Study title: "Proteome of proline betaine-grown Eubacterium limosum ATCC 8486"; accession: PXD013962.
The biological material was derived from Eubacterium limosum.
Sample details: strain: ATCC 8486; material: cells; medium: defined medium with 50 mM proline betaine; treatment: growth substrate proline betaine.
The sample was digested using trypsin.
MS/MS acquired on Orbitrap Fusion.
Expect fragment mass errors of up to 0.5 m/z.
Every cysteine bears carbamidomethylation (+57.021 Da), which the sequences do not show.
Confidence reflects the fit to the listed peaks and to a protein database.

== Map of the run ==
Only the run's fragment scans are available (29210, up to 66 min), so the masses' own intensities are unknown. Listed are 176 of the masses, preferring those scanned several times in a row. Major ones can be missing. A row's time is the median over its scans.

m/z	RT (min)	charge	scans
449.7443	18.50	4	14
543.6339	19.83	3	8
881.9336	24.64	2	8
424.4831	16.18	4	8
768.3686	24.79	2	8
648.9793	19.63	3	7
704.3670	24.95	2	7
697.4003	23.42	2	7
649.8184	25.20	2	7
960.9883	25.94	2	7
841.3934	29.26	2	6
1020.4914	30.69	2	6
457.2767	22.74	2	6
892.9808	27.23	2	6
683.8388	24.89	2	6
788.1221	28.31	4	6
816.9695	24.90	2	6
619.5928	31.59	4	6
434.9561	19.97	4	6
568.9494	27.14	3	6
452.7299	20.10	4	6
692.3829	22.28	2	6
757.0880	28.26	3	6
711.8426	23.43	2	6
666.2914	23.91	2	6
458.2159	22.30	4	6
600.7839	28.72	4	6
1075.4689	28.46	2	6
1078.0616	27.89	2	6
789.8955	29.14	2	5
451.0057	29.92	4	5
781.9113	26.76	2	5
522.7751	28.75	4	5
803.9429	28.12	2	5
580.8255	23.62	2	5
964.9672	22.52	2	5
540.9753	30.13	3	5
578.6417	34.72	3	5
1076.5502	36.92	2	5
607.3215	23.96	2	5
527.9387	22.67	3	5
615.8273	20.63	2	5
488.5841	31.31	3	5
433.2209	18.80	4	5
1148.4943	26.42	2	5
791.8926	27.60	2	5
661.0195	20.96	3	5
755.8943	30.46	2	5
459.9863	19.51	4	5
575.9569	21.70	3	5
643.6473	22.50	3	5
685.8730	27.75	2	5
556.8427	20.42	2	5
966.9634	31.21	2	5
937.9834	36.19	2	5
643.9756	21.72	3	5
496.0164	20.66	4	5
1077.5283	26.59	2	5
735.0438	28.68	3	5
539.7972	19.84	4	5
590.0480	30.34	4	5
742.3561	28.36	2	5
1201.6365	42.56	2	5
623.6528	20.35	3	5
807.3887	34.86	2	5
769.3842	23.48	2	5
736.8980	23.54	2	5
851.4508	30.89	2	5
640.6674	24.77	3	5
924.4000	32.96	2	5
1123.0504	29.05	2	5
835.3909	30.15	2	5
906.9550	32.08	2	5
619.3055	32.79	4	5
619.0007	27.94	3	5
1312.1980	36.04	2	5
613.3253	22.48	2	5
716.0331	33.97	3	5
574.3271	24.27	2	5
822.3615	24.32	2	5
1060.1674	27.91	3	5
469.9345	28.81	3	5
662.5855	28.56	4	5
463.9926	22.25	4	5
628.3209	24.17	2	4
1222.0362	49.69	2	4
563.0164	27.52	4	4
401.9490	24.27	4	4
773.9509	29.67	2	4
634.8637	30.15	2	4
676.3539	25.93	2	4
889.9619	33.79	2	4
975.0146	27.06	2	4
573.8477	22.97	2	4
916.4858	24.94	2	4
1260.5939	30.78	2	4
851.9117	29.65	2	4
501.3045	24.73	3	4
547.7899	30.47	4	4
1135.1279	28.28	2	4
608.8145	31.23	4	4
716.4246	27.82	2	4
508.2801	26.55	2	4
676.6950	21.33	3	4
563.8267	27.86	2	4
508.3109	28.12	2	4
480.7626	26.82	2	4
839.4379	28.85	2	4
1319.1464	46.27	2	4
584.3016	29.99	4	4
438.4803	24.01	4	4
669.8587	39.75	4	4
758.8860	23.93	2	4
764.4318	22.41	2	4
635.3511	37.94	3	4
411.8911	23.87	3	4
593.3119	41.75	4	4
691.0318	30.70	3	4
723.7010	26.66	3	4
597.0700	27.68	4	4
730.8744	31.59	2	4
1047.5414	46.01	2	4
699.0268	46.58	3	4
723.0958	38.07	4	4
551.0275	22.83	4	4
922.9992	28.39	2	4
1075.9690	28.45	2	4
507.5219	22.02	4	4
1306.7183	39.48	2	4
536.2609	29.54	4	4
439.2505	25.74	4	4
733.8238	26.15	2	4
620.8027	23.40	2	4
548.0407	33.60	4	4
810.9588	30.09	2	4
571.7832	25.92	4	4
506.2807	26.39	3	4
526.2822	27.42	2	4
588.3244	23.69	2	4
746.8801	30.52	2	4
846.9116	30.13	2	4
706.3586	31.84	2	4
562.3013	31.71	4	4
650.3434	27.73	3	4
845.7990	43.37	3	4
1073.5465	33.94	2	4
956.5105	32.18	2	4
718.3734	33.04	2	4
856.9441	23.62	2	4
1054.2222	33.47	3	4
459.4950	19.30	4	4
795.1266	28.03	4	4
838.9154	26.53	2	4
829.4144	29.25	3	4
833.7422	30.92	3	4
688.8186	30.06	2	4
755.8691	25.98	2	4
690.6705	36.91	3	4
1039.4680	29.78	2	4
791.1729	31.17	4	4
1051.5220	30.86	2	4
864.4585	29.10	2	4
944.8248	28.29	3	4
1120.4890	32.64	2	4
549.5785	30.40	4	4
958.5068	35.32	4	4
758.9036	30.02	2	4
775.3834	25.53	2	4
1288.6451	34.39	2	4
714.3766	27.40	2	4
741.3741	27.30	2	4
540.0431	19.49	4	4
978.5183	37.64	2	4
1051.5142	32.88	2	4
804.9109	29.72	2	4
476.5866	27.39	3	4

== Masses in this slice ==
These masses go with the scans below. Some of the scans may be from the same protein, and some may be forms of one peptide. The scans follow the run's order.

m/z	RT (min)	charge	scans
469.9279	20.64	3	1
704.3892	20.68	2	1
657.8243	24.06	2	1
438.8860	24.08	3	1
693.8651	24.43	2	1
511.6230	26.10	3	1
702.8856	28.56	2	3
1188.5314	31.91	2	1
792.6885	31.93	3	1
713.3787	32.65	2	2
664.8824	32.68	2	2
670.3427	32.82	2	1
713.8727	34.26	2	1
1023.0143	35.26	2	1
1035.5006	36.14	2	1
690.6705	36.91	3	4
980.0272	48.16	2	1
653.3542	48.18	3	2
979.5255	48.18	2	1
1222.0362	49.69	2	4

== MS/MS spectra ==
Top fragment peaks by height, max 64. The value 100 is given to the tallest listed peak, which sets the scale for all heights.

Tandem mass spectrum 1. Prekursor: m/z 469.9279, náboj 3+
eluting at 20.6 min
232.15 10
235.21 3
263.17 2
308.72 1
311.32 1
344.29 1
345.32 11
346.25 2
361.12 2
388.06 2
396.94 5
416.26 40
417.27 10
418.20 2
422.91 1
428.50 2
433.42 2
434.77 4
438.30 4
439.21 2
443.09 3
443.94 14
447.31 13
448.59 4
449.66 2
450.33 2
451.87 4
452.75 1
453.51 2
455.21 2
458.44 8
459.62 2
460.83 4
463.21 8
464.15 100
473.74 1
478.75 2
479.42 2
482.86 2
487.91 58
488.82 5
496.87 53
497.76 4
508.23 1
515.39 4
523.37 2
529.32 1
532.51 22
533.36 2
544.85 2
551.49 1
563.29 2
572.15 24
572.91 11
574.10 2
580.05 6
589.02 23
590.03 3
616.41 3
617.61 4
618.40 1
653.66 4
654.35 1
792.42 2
Proposed peptides:
#1 IHNTSPAATVALGR	0.99
Fragment annotation: 464.15 -> p-H2O³⁺, 487.91 -> b10-H2O²⁺, 496.87 -> b10²⁺, 416.26 -> y4, 589.02 -> b12²⁺, 532.51 -> b11²⁺, 447.31 -> b9²⁺, 345.32 -> y3, 417.27 -> y4 13C, 232.15 -> y2, 396.94 -> b8²⁺, 515.39 -> y5, 617.61 -> b13²⁺, 616.41 -> y6

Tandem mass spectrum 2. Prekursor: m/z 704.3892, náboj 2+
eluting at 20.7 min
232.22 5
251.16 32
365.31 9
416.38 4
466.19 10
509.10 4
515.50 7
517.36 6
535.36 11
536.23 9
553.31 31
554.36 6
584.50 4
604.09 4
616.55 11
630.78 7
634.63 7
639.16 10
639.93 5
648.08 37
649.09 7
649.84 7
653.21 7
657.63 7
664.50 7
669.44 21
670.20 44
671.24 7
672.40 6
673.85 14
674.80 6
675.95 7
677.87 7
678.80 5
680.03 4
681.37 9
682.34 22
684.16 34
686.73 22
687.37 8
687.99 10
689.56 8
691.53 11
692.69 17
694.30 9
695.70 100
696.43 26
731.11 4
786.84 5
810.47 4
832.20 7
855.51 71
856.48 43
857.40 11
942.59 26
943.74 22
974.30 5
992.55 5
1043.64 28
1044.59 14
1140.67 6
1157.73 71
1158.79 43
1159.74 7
Same neutral mass as scan 1, at another charge and at about the same time. The peaks in common include that scan's y2, y4, y5 and y6.
Proposed peptides:
#1 IHNTSPAATVALGR	0.99
Fragment annotation: 695.70 -> p-H2O²⁺, 855.51 -> y9, 1157.73 -> y12, 1158.79 -> y12 13C, 856.48 -> y9 13C, 648.08 -> y13²⁺, 251.16 -> b2, 553.31 -> b5, 1043.64 -> y11, 942.59 -> y10, 669.44 -> y7-H2O, 1044.59 -> y11 13C, 535.36 -> b5-H2O, 616.55 -> y6, 466.19 -> b4, 365.31 -> b3, 687.37 -> y7, 515.50 -> y5, 554.36 -> b5 13C, 1140.67 -> y12-NH3, 992.55 -> b10, 232.22 -> y2, 416.38 -> y4

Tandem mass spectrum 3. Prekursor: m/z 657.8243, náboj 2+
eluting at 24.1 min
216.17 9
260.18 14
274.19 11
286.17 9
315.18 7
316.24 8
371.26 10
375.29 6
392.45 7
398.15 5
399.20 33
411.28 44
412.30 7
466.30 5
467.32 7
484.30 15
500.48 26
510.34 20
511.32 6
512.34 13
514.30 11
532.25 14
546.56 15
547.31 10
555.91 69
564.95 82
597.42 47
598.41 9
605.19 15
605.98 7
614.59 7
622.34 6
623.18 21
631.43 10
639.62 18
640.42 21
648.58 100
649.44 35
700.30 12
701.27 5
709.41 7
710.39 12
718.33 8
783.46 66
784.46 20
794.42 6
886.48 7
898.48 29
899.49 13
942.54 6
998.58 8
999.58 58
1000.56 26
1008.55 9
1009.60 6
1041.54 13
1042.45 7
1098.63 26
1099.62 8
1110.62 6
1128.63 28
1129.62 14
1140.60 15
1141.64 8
Proposed peptides:
#1 SVETDWSVHVR	0.99
Fragment annotation: 648.58 -> p-H2O²⁺, 564.95 -> y9²⁺, 555.91 -> y9-H2O²⁺, 783.46 -> y6, 999.58 -> y8, 597.42 -> y5, 411.28 -> y3, 399.20 -> b4-H2O, 898.48 -> y7, 1128.63 -> y9, 1000.56 -> y8 13C, 500.48 -> y8²⁺, 784.46 -> y6 13C, 510.34 -> y4, 1140.60 -> b10, 1129.62 -> y9 13C, 532.25 -> b5, 899.49 -> y7 13C, 1041.54 -> b9, 700.30 -> b6-H2O, 514.30 -> b5-H2O, 274.19 -> y2, 598.41 -> y5 13C, 316.24 -> b3, 718.33 -> b6, 1141.64 -> b10 13C, 886.48 -> b8-H2O, 412.30 -> y3 13C, 1042.45 -> b9 13C, 392.45 -> y6²⁺, 614.59 -> y10²⁺, 1110.62 -> y9-H2O, 511.32 -> y4 13C, 701.27 -> b6-H2O 13C

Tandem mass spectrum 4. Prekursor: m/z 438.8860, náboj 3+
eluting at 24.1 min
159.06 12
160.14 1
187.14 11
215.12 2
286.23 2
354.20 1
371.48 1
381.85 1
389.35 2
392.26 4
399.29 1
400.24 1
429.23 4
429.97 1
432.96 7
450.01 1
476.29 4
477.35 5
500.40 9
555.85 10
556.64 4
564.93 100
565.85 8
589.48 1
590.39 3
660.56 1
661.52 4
Same neutral mass as scan 3, at another charge and at about the same time. The peaks in common include scan 3's y6²⁺, y8²⁺ and y9²⁺.
Proposed peptides:
#1 SVETDWSVHVR	0.90
Fragment annotation: 564.93 -> y9²⁺, 159.06 -> Imm-W, 187.14 -> b2, 555.85 -> y9-H2O²⁺, 500.40 -> y8²⁺, 432.96 -> p-H2O³⁺, 392.26 -> y6²⁺

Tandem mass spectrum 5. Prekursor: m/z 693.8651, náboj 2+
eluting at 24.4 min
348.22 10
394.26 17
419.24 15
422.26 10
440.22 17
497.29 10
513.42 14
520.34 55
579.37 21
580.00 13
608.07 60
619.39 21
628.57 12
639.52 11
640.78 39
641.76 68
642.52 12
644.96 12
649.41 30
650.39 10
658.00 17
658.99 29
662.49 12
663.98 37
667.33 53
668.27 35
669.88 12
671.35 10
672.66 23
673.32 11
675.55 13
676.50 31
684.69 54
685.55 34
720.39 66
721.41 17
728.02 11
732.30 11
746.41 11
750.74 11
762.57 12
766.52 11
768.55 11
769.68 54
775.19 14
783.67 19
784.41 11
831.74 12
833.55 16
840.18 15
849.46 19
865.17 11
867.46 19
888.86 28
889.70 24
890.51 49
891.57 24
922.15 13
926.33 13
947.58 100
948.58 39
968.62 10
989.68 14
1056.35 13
Proposed peptides:
#1 GDGPIGGITVTANSK	0.50
#2 GDGPIGGLTVTANSK	0.50
Fragment annotation, assuming the first: 947.58 -> y10, 720.39 -> y7, 608.07 -> y13²⁺, 520.34 -> y5, 684.69 -> p-H2O²⁺, 667.33 -> b8, 890.51 -> y9, 948.58 -> y10 13C, 891.57 -> y9 13C, 579.37 -> y12²⁺, 619.39 -> y6, 867.46 -> b10, 849.46 -> b10-H2O, 440.22 -> b5, 721.41 -> y7 13C, 833.55 -> y8, 419.24 -> y4, 968.62 -> b11, 348.22 -> y3, 422.26 -> b5-H2O, 497.29 -> b6

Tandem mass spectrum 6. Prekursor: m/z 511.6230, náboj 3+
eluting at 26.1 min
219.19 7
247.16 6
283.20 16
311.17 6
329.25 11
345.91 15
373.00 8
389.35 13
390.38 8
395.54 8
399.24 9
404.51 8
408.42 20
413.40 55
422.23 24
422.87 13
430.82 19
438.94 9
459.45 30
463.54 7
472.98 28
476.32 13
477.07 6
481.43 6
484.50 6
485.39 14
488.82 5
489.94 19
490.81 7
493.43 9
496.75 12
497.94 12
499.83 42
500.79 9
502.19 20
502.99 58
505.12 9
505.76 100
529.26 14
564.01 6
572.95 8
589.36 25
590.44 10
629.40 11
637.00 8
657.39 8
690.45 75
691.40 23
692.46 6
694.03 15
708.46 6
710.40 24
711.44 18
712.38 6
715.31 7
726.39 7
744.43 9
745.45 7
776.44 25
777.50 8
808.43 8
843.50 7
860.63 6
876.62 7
Proposed peptides:
#1 KLSQAESVTSLLEK	0.99
Fragment annotation: 505.76 -> p-H2O³⁺, 690.45 -> y6, 502.99 -> y9²⁺, 413.40 -> b8-H2O²⁺, 472.98 -> b9²⁺, 589.36 -> y5, 422.23 -> b8²⁺, 691.40 -> y6 13C, 502.19 -> y4, 694.03 -> b13²⁺ or y13-H2O²⁺, 345.91 -> y6²⁺, 485.39 -> y4-NH3, 389.35 -> y3, 329.25 -> b3, 629.40 -> b12²⁺ or a6, 590.44 -> y5 13C, 744.43 -> b7, 438.94 -> y8²⁺, 395.54 -> y7²⁺, 572.95 -> b11²⁺, 657.39 -> b6, 373.00 -> b7²⁺, 843.50 -> b8, 726.39 -> b7-H2O, 876.62 -> y8, 311.17 -> b3-H2O

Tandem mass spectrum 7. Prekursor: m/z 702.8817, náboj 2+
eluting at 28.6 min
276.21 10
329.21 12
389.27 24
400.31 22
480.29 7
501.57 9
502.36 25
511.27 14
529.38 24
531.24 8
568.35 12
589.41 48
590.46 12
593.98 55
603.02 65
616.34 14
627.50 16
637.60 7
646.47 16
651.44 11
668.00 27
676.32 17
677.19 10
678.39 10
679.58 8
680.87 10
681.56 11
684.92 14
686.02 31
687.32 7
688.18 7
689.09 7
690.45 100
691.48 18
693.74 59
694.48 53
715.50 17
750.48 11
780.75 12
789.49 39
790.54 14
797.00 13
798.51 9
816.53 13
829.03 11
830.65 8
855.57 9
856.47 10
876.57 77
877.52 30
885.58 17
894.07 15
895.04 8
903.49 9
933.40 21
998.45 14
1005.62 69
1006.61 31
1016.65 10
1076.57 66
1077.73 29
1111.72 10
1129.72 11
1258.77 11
Relative to scan 6, this peptide measures about 128.10 Da lighter. Recurring here: that scan's y3, y4, y5, y6 and y8. Moved by the same mass: scan 6's b6 to 529.38 (b5 here), b7 to 616.34 (b6 here), b8 to 715.50 (b7 here).
Proposed peptides:
#1 LSQAESVTSLLEK	0.99
Fragment annotation: 690.45 -> y6, 876.57 -> y8, 1005.62 -> y9, 1076.57 -> y10, 603.02 -> y11²⁺, 693.74 -> p-H2O²⁺, 589.41 -> y5, 789.49 -> y7, 1006.61 -> y9 13C, 877.52 -> y8 13C, 1077.73 -> y10 13C, 502.36 -> y4, 529.38 -> b5, 389.27 -> y3, 400.31 -> b4, 691.48 -> y6 13C, 715.50 -> b7, 646.47 -> y12²⁺, 790.54 -> y7 13C, 511.27 -> b5-H2O, 616.34 -> b6, 816.53 -> b8, 590.46 -> y5 13C, 329.21 -> b3, 1258.77 -> b12, 1129.72 -> b11, 1111.72 -> b11-H2O, 1016.65 -> b10, 276.21 -> y2, 903.49 -> b9, 798.51 -> b8-H2O, 687.32 -> a7, 637.60 -> y12-H2O²⁺

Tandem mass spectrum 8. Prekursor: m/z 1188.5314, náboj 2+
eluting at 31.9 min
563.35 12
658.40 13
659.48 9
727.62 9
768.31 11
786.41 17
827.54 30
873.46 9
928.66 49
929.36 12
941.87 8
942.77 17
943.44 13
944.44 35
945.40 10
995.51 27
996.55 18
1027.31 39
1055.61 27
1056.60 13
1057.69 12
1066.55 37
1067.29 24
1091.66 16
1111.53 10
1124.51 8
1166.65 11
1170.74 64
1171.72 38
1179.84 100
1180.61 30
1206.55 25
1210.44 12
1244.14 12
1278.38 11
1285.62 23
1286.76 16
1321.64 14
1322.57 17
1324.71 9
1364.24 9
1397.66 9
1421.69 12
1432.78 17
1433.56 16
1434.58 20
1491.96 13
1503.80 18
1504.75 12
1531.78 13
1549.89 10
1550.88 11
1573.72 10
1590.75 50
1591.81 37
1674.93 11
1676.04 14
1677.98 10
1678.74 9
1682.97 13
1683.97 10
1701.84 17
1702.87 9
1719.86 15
Proposed peptides:
#1 EDYLHQSAFDDIDTYSSLEK	0.99
Fragment annotation: 1179.84 -> p-H2O²⁺, 1170.74 -> y10, 1590.75 -> y14, 928.66 -> y16²⁺, 1171.72 -> y10 13C, 1591.81 -> y14 13C, 1066.55 -> y18²⁺, 944.44 -> b8, 827.54 -> y7, 1055.61 -> y9, 1206.55 -> b10, 1285.62 -> y11, 1434.58 -> b12, 1503.80 -> y13, 1701.84 -> y15-NH3, 1432.78 -> y12, 786.41 -> b6, 1091.66 -> b9, 1286.76 -> y11 13C, 1321.64 -> b11, 1531.78 -> b13-H2O, 658.40 -> b5, 1056.60 -> y9 13C, 1504.75 -> y13 13C, 563.35 -> y5, 768.31 -> b6-H2O, 1550.88 -> b13 13C, 1549.89 -> b13, 945.40 -> b8 13C, 1573.72 -> y14-NH3, 1702.87 -> y15-NH3 13C, 873.46 -> b7

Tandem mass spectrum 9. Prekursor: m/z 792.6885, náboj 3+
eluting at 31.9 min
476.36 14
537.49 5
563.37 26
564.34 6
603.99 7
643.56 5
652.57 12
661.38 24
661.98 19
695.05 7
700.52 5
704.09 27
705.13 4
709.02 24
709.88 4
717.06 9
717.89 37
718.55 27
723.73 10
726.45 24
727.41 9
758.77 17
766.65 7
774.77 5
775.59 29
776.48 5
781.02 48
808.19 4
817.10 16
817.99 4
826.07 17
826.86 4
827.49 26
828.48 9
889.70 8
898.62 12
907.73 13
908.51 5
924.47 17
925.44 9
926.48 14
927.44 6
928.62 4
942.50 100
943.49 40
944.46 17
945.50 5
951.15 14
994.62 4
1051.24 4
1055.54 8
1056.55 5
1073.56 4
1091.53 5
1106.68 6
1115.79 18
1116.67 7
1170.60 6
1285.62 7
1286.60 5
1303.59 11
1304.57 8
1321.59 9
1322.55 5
The same neutral mass as scan 8, at another charge and at about the same time. The peaks in common include that scan's b9, b11, y5, y7, y9, y10 and y11.
Proposed peptides:
#1 EDYLHQSAFDDIDTYSSLEK	0.99
Fragment annotation: 942.50 -> y8, 943.49 -> y8 13C, 717.89 -> b12²⁺, 775.59 -> b13²⁺, 827.49 -> y7, 563.37 -> y5, 661.38 -> b11²⁺, 709.02 -> b12-H2O²⁺, 726.45 -> y6, 1115.79 -> b19²⁺ or y19-NH3²⁺, 826.07 -> b14²⁺, 924.47 -> y8-H2O, 817.10 -> b14-H2O²⁺, 476.36 -> y4, 926.48 -> b8-H2O, 951.15 -> b16²⁺, 907.73 -> b15²⁺, 898.62 -> b15-H2O²⁺, 1303.59 -> b11-H2O, 717.06 -> y12²⁺, 1321.59 -> b11, 828.48 -> y7 13C, 727.41 -> y6 13C, 1055.54 -> y9, 1304.57 -> b11-H2O 13C, 603.99 -> b10²⁺, 1285.62 -> y11, 1170.60 -> y10, 1106.68 -> b19-H2O²⁺, 564.34 -> y5 13C, 1286.60 -> y11 13C, 1091.53 -> b9, 1056.55 -> y9 13C, 1322.55 -> b11 13C, 643.56 -> y11²⁺, 1051.24 -> b18²⁺, 1073.56 -> b9-H2O, 994.62 -> b17²⁺

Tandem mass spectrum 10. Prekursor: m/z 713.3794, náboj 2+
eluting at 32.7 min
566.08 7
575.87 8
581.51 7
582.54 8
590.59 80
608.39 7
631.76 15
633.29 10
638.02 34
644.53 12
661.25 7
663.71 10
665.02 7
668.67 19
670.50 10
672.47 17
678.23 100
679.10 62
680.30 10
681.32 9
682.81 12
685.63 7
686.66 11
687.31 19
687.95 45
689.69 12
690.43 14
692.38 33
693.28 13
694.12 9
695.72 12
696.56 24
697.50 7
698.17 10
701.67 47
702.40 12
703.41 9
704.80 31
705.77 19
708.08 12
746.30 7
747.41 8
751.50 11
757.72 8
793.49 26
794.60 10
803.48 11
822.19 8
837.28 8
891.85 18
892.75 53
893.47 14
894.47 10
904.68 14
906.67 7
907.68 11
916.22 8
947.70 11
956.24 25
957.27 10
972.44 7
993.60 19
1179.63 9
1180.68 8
Proposed peptides:
#1 VFWSLNANLAYK	0.99
Fragment annotation: 590.59 -> y10²⁺, 704.80 -> p-H2O²⁺, 793.49 -> y7, 993.60 -> y9, 794.60 -> y7 13C, 633.29 -> b5, 1179.63 -> y10, 747.41 -> b6, 1180.68 -> y10 13C, 608.39 -> y5, 906.67 -> y8

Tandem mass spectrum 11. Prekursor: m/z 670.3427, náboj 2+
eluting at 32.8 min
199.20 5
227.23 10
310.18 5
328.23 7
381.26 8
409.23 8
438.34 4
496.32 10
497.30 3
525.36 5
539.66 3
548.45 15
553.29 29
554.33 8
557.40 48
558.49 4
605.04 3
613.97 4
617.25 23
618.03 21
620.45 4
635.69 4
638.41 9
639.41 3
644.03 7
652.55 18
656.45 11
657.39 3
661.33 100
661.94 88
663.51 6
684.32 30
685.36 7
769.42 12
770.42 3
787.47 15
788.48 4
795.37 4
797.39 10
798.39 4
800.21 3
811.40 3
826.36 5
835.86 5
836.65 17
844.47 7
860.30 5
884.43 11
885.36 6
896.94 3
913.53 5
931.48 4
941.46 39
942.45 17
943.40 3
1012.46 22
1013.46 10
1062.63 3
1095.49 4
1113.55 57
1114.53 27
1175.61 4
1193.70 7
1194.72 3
Proposed peptides:
#1 LLTAGSLMGSMMK	0.99
Fragment annotation: 661.33 -> p-H2O²⁺, 1113.55 -> y11, 557.40 -> y11²⁺, 941.46 -> y9, 684.32 -> y6, 553.29 -> y5, 1114.53 -> y11 13C, 1012.46 -> y10, 942.45 -> y9 13C, 787.47 -> b8, 548.45 -> y11-H2O²⁺, 769.42 -> b8-H2O, 884.43 -> y8, 656.45 -> b7, 797.39 -> y7, 227.23 -> b2, 496.32 -> y4, 1013.46 -> y10 13C, 638.41 -> b7-H2O, 554.33 -> y5 13C, 409.23 -> y3, 381.26 -> b4-H2O, 844.47 -> b9, 685.36 -> y6 13C, 1193.70 -> b12, 328.23 -> b3, 885.36 -> y8 13C, 525.36 -> b6-H2O, 199.20 -> a2, 310.18 -> b3-H2O, 913.53 -> b10-H2O, 1095.49 -> y11-H2O, 1175.61 -> b12-H2O, 788.48 -> b8 13C, 613.97 -> y12²⁺, 931.48 -> b10, 438.34 -> b5-H2O, 798.39 -> y7 13C, 770.42 -> b8-H2O 13C, 1062.63 -> b11, 657.39 -> b7 13C, 1194.72 -> b12 13C, 497.30 -> y4 13C, 639.41 -> b7-H2O 13C

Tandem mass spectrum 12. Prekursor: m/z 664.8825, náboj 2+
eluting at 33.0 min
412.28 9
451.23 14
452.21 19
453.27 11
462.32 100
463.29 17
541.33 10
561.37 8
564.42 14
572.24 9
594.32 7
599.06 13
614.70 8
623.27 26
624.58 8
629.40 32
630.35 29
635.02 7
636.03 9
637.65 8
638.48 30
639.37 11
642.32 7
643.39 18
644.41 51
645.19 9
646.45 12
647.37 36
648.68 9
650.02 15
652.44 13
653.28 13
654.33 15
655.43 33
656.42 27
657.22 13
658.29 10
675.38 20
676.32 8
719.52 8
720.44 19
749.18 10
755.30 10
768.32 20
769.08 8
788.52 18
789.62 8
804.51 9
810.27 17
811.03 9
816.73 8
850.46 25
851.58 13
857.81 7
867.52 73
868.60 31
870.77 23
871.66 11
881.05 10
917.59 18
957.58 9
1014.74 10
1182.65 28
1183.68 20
Proposed peptides:
#1 GVAALELNVPFAK	0.99
Fragment annotation: 462.32 -> y4, 867.52 -> b9, 655.43 -> p-H2O²⁺, 868.60 -> b9 13C, 1182.65 -> b12, 850.46 -> b9-NH3, 675.38 -> y6, 1183.68 -> b12 13C, 788.52 -> y7, 917.59 -> y8, 463.29 -> y4 13C, 654.33 -> b7, 851.58 -> b9-NH3 13C, 541.33 -> b6, 412.28 -> b5, 676.32 -> y6 13C, 789.62 -> y7 13C, 561.37 -> y5

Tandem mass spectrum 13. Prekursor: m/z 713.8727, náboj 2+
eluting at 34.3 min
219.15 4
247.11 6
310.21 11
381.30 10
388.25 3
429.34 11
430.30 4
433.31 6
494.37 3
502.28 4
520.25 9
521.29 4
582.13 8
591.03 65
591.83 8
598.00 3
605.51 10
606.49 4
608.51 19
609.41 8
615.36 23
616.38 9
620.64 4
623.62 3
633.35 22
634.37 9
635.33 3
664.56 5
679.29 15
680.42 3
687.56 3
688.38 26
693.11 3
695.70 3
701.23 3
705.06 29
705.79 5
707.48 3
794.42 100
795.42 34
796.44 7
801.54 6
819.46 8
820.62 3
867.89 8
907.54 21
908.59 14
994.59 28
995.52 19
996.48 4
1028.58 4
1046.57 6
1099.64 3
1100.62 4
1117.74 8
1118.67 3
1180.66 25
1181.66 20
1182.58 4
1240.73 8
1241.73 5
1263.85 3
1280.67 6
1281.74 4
Against scan 10, the neutral mass is about 0.99 Da heavier. The peaks in common include scan 10's b5, y5 and y10²⁺.
Proposed peptides:
#1 VFWSLN[+0.9840]ANLAYK	0.90
#2 VFWSLNAN[+0.9840]LAYK	0.10
Fragment annotation, assuming the first: 794.42 -> y7, 591.03 -> y10²⁺, 795.42 -> y7 13C, 705.06 -> p-H2O²⁺, 994.59 -> y9, 1180.66 -> y10, 615.36 -> b5-H2O, 633.35 -> b5, 907.54 -> y8, 1181.66 -> y10 13C, 608.51 -> y5, 995.52 -> y9 13C, 679.29 -> y6, 908.59 -> y8 13C, 310.21 -> y2, 605.51 -> a5, 381.30 -> y3, 616.38 -> b5-H2O 13C, 634.37 -> b5 13C, 520.25 -> b4, 819.46 -> b7, 1117.74 -> b10, 609.41 -> y5 13C, 1046.57 -> b9, 433.31 -> b3, 247.11 -> b2, 801.54 -> b7-H2O, 1280.67 -> b11, 664.56 -> y11²⁺, 1100.62 -> b10-NH3, 219.15 -> a2, 502.28 -> b4-H2O, 521.29 -> b4 13C, 1281.74 -> b11 13C, 1028.58 -> b9-H2O, 494.37 -> y4, 680.42 -> y6 13C, 820.62 -> b7 13C, 1118.67 -> b10 13C, 1099.64 -> b10-H2O

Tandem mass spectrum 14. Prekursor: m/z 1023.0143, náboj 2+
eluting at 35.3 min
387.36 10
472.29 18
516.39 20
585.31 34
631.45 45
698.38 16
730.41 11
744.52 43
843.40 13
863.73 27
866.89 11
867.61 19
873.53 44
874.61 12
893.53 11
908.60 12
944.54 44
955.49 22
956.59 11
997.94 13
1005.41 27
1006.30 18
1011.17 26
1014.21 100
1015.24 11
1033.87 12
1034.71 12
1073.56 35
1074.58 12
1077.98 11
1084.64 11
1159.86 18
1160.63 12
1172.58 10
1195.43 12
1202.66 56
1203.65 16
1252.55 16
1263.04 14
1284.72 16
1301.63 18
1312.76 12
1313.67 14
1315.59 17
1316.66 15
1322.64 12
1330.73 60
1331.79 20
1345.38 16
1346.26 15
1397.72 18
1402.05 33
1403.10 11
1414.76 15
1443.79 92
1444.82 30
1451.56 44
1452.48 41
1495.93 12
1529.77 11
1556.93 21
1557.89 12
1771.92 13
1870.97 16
Proposed peptides:
#1 QTMQILQEEAELDEIVR	0.99
Fragment annotation: 1014.21 -> p-H2O²⁺, 1443.79 -> y12, 1330.73 -> y11, 1202.66 -> y10, 631.45 -> y5, 873.53 -> y7, 944.54 -> y8, 744.52 -> y6, 1073.56 -> y9, 585.31 -> b5-NH3, 1444.82 -> y12 13C, 955.49 -> b8-NH3, 1556.93 -> y13, 1331.79 -> y11 13C, 516.39 -> y4, 1301.63 -> b11, 472.29 -> b4-NH3, 1397.72 -> b12-NH3, 1284.72 -> b11-NH3, 1203.65 -> y10 13C, 698.38 -> b6-NH3, 1870.97 -> b16, 1414.76 -> b12, 1313.67 -> y11-NH3, 843.40 -> b7 or y14²⁺, 1771.92 -> b15, 1557.89 -> y13 13C, 908.60 -> y15²⁺, 1074.58 -> y9 13C, 874.61 -> y7 13C, 1312.76 -> y11-H2O, 956.59 -> b8-NH3 13C, 1084.64 -> b9-NH3, 1529.77 -> b13, 1172.58 -> b10, 387.36 -> y3

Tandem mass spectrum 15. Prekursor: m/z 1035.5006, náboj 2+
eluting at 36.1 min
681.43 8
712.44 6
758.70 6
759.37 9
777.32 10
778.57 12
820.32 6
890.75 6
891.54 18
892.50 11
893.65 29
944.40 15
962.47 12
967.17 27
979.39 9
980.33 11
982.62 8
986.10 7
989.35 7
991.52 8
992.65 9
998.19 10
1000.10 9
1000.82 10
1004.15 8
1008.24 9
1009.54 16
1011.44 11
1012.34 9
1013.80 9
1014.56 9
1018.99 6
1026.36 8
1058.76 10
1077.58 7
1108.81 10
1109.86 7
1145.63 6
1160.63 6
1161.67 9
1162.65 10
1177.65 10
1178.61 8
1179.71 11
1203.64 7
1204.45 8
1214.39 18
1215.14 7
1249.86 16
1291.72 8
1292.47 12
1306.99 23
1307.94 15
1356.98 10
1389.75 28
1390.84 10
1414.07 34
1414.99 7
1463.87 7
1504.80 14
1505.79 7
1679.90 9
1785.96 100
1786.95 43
Proposed peptides:
#1 HFPAIDWLQSYSLYSDK	0.99
Fragment annotation: 1785.96 -> y15, 1786.95 -> y15 13C, 893.65 -> y15²⁺, 1389.75 -> y11, 967.17 -> y16²⁺, 1504.80 -> y12, 962.47 -> y8, 1390.84 -> y11 13C, 1177.65 -> b10-H2O, 681.43 -> b6, 1203.64 -> y10, 1505.79 -> y12 13C, 712.44 -> y6

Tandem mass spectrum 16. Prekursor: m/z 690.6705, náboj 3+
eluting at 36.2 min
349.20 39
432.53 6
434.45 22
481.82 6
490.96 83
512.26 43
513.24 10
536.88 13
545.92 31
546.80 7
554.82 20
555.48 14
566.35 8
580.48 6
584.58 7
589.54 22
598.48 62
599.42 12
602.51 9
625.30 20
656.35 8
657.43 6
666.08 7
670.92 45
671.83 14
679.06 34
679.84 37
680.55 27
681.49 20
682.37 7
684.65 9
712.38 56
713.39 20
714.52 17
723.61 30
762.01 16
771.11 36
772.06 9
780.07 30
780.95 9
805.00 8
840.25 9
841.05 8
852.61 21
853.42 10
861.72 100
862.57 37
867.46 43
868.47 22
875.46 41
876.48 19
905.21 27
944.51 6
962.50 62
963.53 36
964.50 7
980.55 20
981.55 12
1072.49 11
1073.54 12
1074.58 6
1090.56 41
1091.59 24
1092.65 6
Proposed peptides:
#1 HFPAIDWLQSYSLYSDK	0.99
Fragment annotation: 861.72 -> b14²⁺, 490.96 -> b8²⁺, 598.48 -> b10²⁺, 962.50 -> y8 or b16²⁺, 712.38 -> y6, 670.92 -> b11-H2O²⁺, 867.46 -> b7, 512.26 -> y4, 875.46 -> y7, 1090.56 -> y9, 349.20 -> y3, 679.84 -> b11²⁺, 771.11 -> b13-H2O²⁺, 545.92 -> y9²⁺, 780.07 -> b13²⁺, 723.61 -> b12²⁺, 905.21 -> b15²⁺, 1091.59 -> y9 13C, 434.45 -> b7²⁺, 589.54 -> b10-H2O²⁺, 868.47 -> b7 13C, 852.61 -> b14-H2O²⁺, 625.30 -> y5, 713.39 -> y6 13C, 980.55 -> b8, 554.82 -> b9²⁺, 876.48 -> y7 13C, 536.88 -> y9-H2O²⁺, 1073.54 -> y9-NH3, 981.55 -> b8 13C, 1072.49 -> y9-H2O, 513.24 -> y4 13C, 602.51 -> y10²⁺, 566.35 -> b5, 944.51 -> y8-H2O, 1074.58 -> y9-NH3 13C

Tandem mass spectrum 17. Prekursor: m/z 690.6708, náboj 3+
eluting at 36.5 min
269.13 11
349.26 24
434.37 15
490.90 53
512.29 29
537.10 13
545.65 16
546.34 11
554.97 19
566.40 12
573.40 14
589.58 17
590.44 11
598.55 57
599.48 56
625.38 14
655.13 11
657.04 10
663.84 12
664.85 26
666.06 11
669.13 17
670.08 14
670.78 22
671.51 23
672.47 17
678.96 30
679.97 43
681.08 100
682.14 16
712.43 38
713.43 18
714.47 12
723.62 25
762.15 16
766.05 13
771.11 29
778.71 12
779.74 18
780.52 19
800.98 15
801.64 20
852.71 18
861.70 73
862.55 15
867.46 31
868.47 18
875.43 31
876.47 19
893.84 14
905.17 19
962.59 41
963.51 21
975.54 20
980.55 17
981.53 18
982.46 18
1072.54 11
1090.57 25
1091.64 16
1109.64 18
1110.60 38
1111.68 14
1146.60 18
The same precursor as scan 16 and at about the same time. The peaks in common include scan 16's b14²⁺, b15²⁺, y3, y4, y5, y6, y7 and y9.
Proposed peptides:
#1 HFPAIDWLQSYSLYSDK	0.99
Fragment annotation: 861.70 -> b14²⁺, 598.55 -> b10²⁺, 490.90 -> b8²⁺, 679.97 -> b11²⁺, 962.59 -> y8 or b16²⁺, 712.43 -> y6, 875.43 -> y7, 867.46 -> b7, 771.11 -> b13-H2O²⁺, 512.29 -> y4, 1090.57 -> y9, 723.62 -> b12²⁺, 349.26 -> y3, 554.97 -> b9²⁺, 876.47 -> y7 13C, 905.17 -> b15²⁺, 713.43 -> y6 13C, 868.47 -> b7 13C, 980.55 -> b8, 1091.64 -> y9 13C, 434.37 -> b7²⁺, 625.38 -> y5, 893.84 -> y15²⁺, 566.40 -> b5

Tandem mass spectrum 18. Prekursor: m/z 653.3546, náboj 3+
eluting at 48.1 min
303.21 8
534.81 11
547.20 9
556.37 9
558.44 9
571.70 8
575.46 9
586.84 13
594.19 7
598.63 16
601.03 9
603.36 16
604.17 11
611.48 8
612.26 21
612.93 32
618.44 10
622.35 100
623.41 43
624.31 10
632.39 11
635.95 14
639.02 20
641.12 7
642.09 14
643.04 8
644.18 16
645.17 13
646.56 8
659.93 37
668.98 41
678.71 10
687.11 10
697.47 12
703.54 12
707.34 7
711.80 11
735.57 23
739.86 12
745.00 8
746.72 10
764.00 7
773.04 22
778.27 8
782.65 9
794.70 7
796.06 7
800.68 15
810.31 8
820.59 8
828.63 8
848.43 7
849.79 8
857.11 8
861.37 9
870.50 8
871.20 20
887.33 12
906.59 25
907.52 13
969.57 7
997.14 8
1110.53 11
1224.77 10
Proposed peptides:
#1 GQTPEEILEIILGDFGVK	0.90
Fragment annotation: 622.35 -> y6, 623.41 -> y6 13C, 668.98 -> b12²⁺, 659.93 -> b12-H2O²⁺, 906.59 -> b17²⁺, 735.57 -> y7, 612.26 -> b11²⁺, 603.36 -> b11-H2O²⁺, 697.47 -> b13²⁺, 887.33 -> y16²⁺, 1110.53 -> b10, 828.63 -> b15²⁺, 303.21 -> y3, 857.11 -> b16²⁺, 848.43 -> y8

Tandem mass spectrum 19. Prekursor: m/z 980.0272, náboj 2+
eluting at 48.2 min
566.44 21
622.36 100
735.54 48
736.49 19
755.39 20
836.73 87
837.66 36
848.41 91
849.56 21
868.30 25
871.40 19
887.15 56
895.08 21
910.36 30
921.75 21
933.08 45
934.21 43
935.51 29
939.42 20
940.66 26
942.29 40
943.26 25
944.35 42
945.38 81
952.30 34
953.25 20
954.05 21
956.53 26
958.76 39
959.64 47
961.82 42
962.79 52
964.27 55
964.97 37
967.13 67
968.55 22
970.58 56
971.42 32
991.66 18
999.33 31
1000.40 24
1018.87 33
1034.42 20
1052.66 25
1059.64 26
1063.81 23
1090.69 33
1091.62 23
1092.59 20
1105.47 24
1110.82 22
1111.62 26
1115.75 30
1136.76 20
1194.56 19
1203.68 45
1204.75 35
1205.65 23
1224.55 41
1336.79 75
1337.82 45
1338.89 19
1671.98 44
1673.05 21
Proposed peptides:
#1 GQTPEEILEIILGDFGVK picked at isotope +1	0.90
Fragment annotation: 622.36 -> y6, 848.41 -> y8, 836.73 -> y15²⁺, 1336.79 -> b12, 887.15 -> y16²⁺, 970.58 -> p-H2O²⁺, 735.54 -> y7, 1203.68 -> y11, 1337.82 -> b12 13C, 1671.98 -> y15, 961.82 -> y9, 1204.75 -> y11 13C, 1090.69 -> y10, 868.30 -> b8, 1091.62 -> y10 13C, 1110.82 -> b10, 849.56 -> y8 13C, 1673.05 -> y15 13C, 755.39 -> b7, 736.49 -> y7 13C

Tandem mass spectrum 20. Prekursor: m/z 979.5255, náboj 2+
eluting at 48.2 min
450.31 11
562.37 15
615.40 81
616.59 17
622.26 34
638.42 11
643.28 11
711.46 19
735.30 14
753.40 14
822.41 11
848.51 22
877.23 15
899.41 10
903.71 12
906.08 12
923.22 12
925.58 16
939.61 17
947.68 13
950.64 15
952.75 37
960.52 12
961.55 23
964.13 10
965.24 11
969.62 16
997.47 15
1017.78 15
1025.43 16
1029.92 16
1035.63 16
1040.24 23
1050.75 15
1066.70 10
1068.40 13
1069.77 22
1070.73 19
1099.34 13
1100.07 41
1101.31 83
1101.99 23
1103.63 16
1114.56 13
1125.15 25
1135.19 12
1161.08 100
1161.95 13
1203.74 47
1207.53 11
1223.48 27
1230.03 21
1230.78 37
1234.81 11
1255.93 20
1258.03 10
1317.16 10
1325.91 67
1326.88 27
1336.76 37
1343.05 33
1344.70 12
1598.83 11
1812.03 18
Same neutral mass as scan 18, in a different charge state and at about the same time. Shared peaks include scan 18's y6, y7 and y8.
Proposed peptides:
#1 GQTPEEILEIILGDFGVK	0.90
Fragment annotation: 1203.74 -> y11, 1336.76 -> b12, 622.26 -> y6, 961.55 -> y9, 848.51 -> y8, 1812.03 -> b17, 997.47 -> b9, 735.30 -> y7, 450.31 -> y4

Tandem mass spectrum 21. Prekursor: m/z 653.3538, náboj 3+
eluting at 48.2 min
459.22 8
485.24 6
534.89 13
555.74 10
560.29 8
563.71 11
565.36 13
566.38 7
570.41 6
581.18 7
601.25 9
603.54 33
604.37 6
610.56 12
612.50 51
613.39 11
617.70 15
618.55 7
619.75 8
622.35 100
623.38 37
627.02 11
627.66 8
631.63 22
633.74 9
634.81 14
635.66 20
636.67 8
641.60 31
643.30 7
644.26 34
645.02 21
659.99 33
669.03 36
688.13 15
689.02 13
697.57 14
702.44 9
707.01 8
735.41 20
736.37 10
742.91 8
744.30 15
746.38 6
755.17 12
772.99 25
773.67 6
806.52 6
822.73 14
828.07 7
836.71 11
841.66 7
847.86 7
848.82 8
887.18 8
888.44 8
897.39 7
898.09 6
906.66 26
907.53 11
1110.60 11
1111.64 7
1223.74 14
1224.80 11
Same precursor as scan 18 and at about the same time. The peaks in common include that scan's b10, b11²⁺, b12²⁺, b13²⁺, b17²⁺, y6, y7 and y16²⁺.
Proposed peptides:
#1 GQTPEEILEIILGDFGVK	0.90
Fragment annotation: 622.35 -> y6, 612.50 -> b11²⁺, 623.38 -> y6 13C, 669.03 -> b12²⁺, 659.99 -> b12-H2O²⁺, 603.54 -> b11-H2O²⁺, 906.66 -> b17²⁺, 735.41 -> y7, 1223.74 -> b11, 697.57 -> b13²⁺, 565.36 -> y5, 755.17 -> b14²⁺, 1224.80 -> b11 13C, 1110.60 -> b10, 836.71 -> y15²⁺, 736.37 -> y7 13C, 555.74 -> b10²⁺, 887.18 -> y16²⁺, 1111.64 -> b10 13C, 485.24 -> a5

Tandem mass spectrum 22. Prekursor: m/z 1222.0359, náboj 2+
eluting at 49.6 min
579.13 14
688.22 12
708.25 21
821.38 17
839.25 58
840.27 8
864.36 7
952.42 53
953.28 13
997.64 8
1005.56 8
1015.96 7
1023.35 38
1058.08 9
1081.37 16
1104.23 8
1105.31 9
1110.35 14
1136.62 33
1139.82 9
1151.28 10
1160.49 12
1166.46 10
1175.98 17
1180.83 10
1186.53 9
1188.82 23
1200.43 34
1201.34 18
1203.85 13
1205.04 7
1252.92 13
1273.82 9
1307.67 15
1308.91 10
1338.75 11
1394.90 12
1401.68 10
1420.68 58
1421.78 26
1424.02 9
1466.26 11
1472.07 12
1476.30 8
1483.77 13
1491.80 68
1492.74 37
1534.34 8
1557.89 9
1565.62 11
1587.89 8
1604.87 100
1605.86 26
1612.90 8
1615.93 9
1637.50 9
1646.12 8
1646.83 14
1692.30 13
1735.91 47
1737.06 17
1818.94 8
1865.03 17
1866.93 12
Proposed peptides:
#1 FPAIAAEMEAEFLALMEGSGDDE	0.90
Fragment annotation: 1604.87 -> b15, 1491.80 -> b14, 839.25 -> y8, 1420.68 -> b13, 952.42 -> y9, 1735.91 -> b16, 1023.35 -> y10, 1492.74 -> b14 13C, 1136.62 -> y11, 1421.78 -> b13 13C, 1605.86 -> b15 13C, 708.25 -> y7, 1865.03 -> b17, 821.38 -> y8-H2O, 1737.06 -> b16 13C, 1307.67 -> b12, 579.13 -> y6, 1483.77 -> y14, 953.28 -> y9 13C, 1160.49 -> b11, 840.27 -> y8 13C, 1005.56 -> y10-H2O, 1612.90 -> y15, 1587.89 -> b15-NH3

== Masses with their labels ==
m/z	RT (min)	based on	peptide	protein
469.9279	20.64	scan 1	IHNTSPAATVALGR	hslO
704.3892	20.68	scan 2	IHNTSPAATVALGR	hslO
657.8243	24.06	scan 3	SVETDWSVHVR	atpA
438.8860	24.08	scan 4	SVETDWSVHVR	atpA
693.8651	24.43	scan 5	GDGPIGGITVTANSK (I or L uncertain)	hslO
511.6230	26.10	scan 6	KLSQAESVTSLLEK	hslO
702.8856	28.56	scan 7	LSQAESVTSLLEK	hslO
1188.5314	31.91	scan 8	EDYLHQSAFDDIDTYSSLEK	atpA
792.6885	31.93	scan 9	EDYLHQSAFDDIDTYSSLEK	atpA
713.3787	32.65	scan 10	VFWSLNANLAYK	atpA
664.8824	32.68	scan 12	GVAALELNVPFAK	atpA
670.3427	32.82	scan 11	LLTAGSLMGSMMK	hslO
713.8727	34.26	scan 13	VFWSLN[+0.9840]ANLAYK (site uncertain)	atpA
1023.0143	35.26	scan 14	QTMQILQEEAELDEIVR	atpA
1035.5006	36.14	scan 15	HFPAIDWLQSYSLYSDK	atpA
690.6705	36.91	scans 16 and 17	HFPAIDWLQSYSLYSDK	atpA
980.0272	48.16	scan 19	GQTPEEILEIILGDFGVK picked at isotope +1	hslO
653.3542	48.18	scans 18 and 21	GQTPEEILEIILGDFGVK	hslO
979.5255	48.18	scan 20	GQTPEEILEIILGDFGVK	hslO
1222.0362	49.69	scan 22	FPAIAAEMEAEFLALMEGSGDDE	atpA

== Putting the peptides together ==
- Scans 1, 2, 5, 6, 7, 11, 18, 19, 20 and 21: 6 peptides of 33 kDa chaperonin (hslO, A0AAC9QRV8). These scans cover residues 32-58, 70-84 and 191-222 of its 302 residues.
- Scans 3, 4, 8, 9, 10, 12, 13, 14, 15, 16, 17 and 22: 7 peptides of V-type ATP synthase alpha chain (atpA, A0AAC9W591). These scans cover residues 412-423, 425-441, 449-476, 499-518, 533-545 and 570-592 of its 592 residues.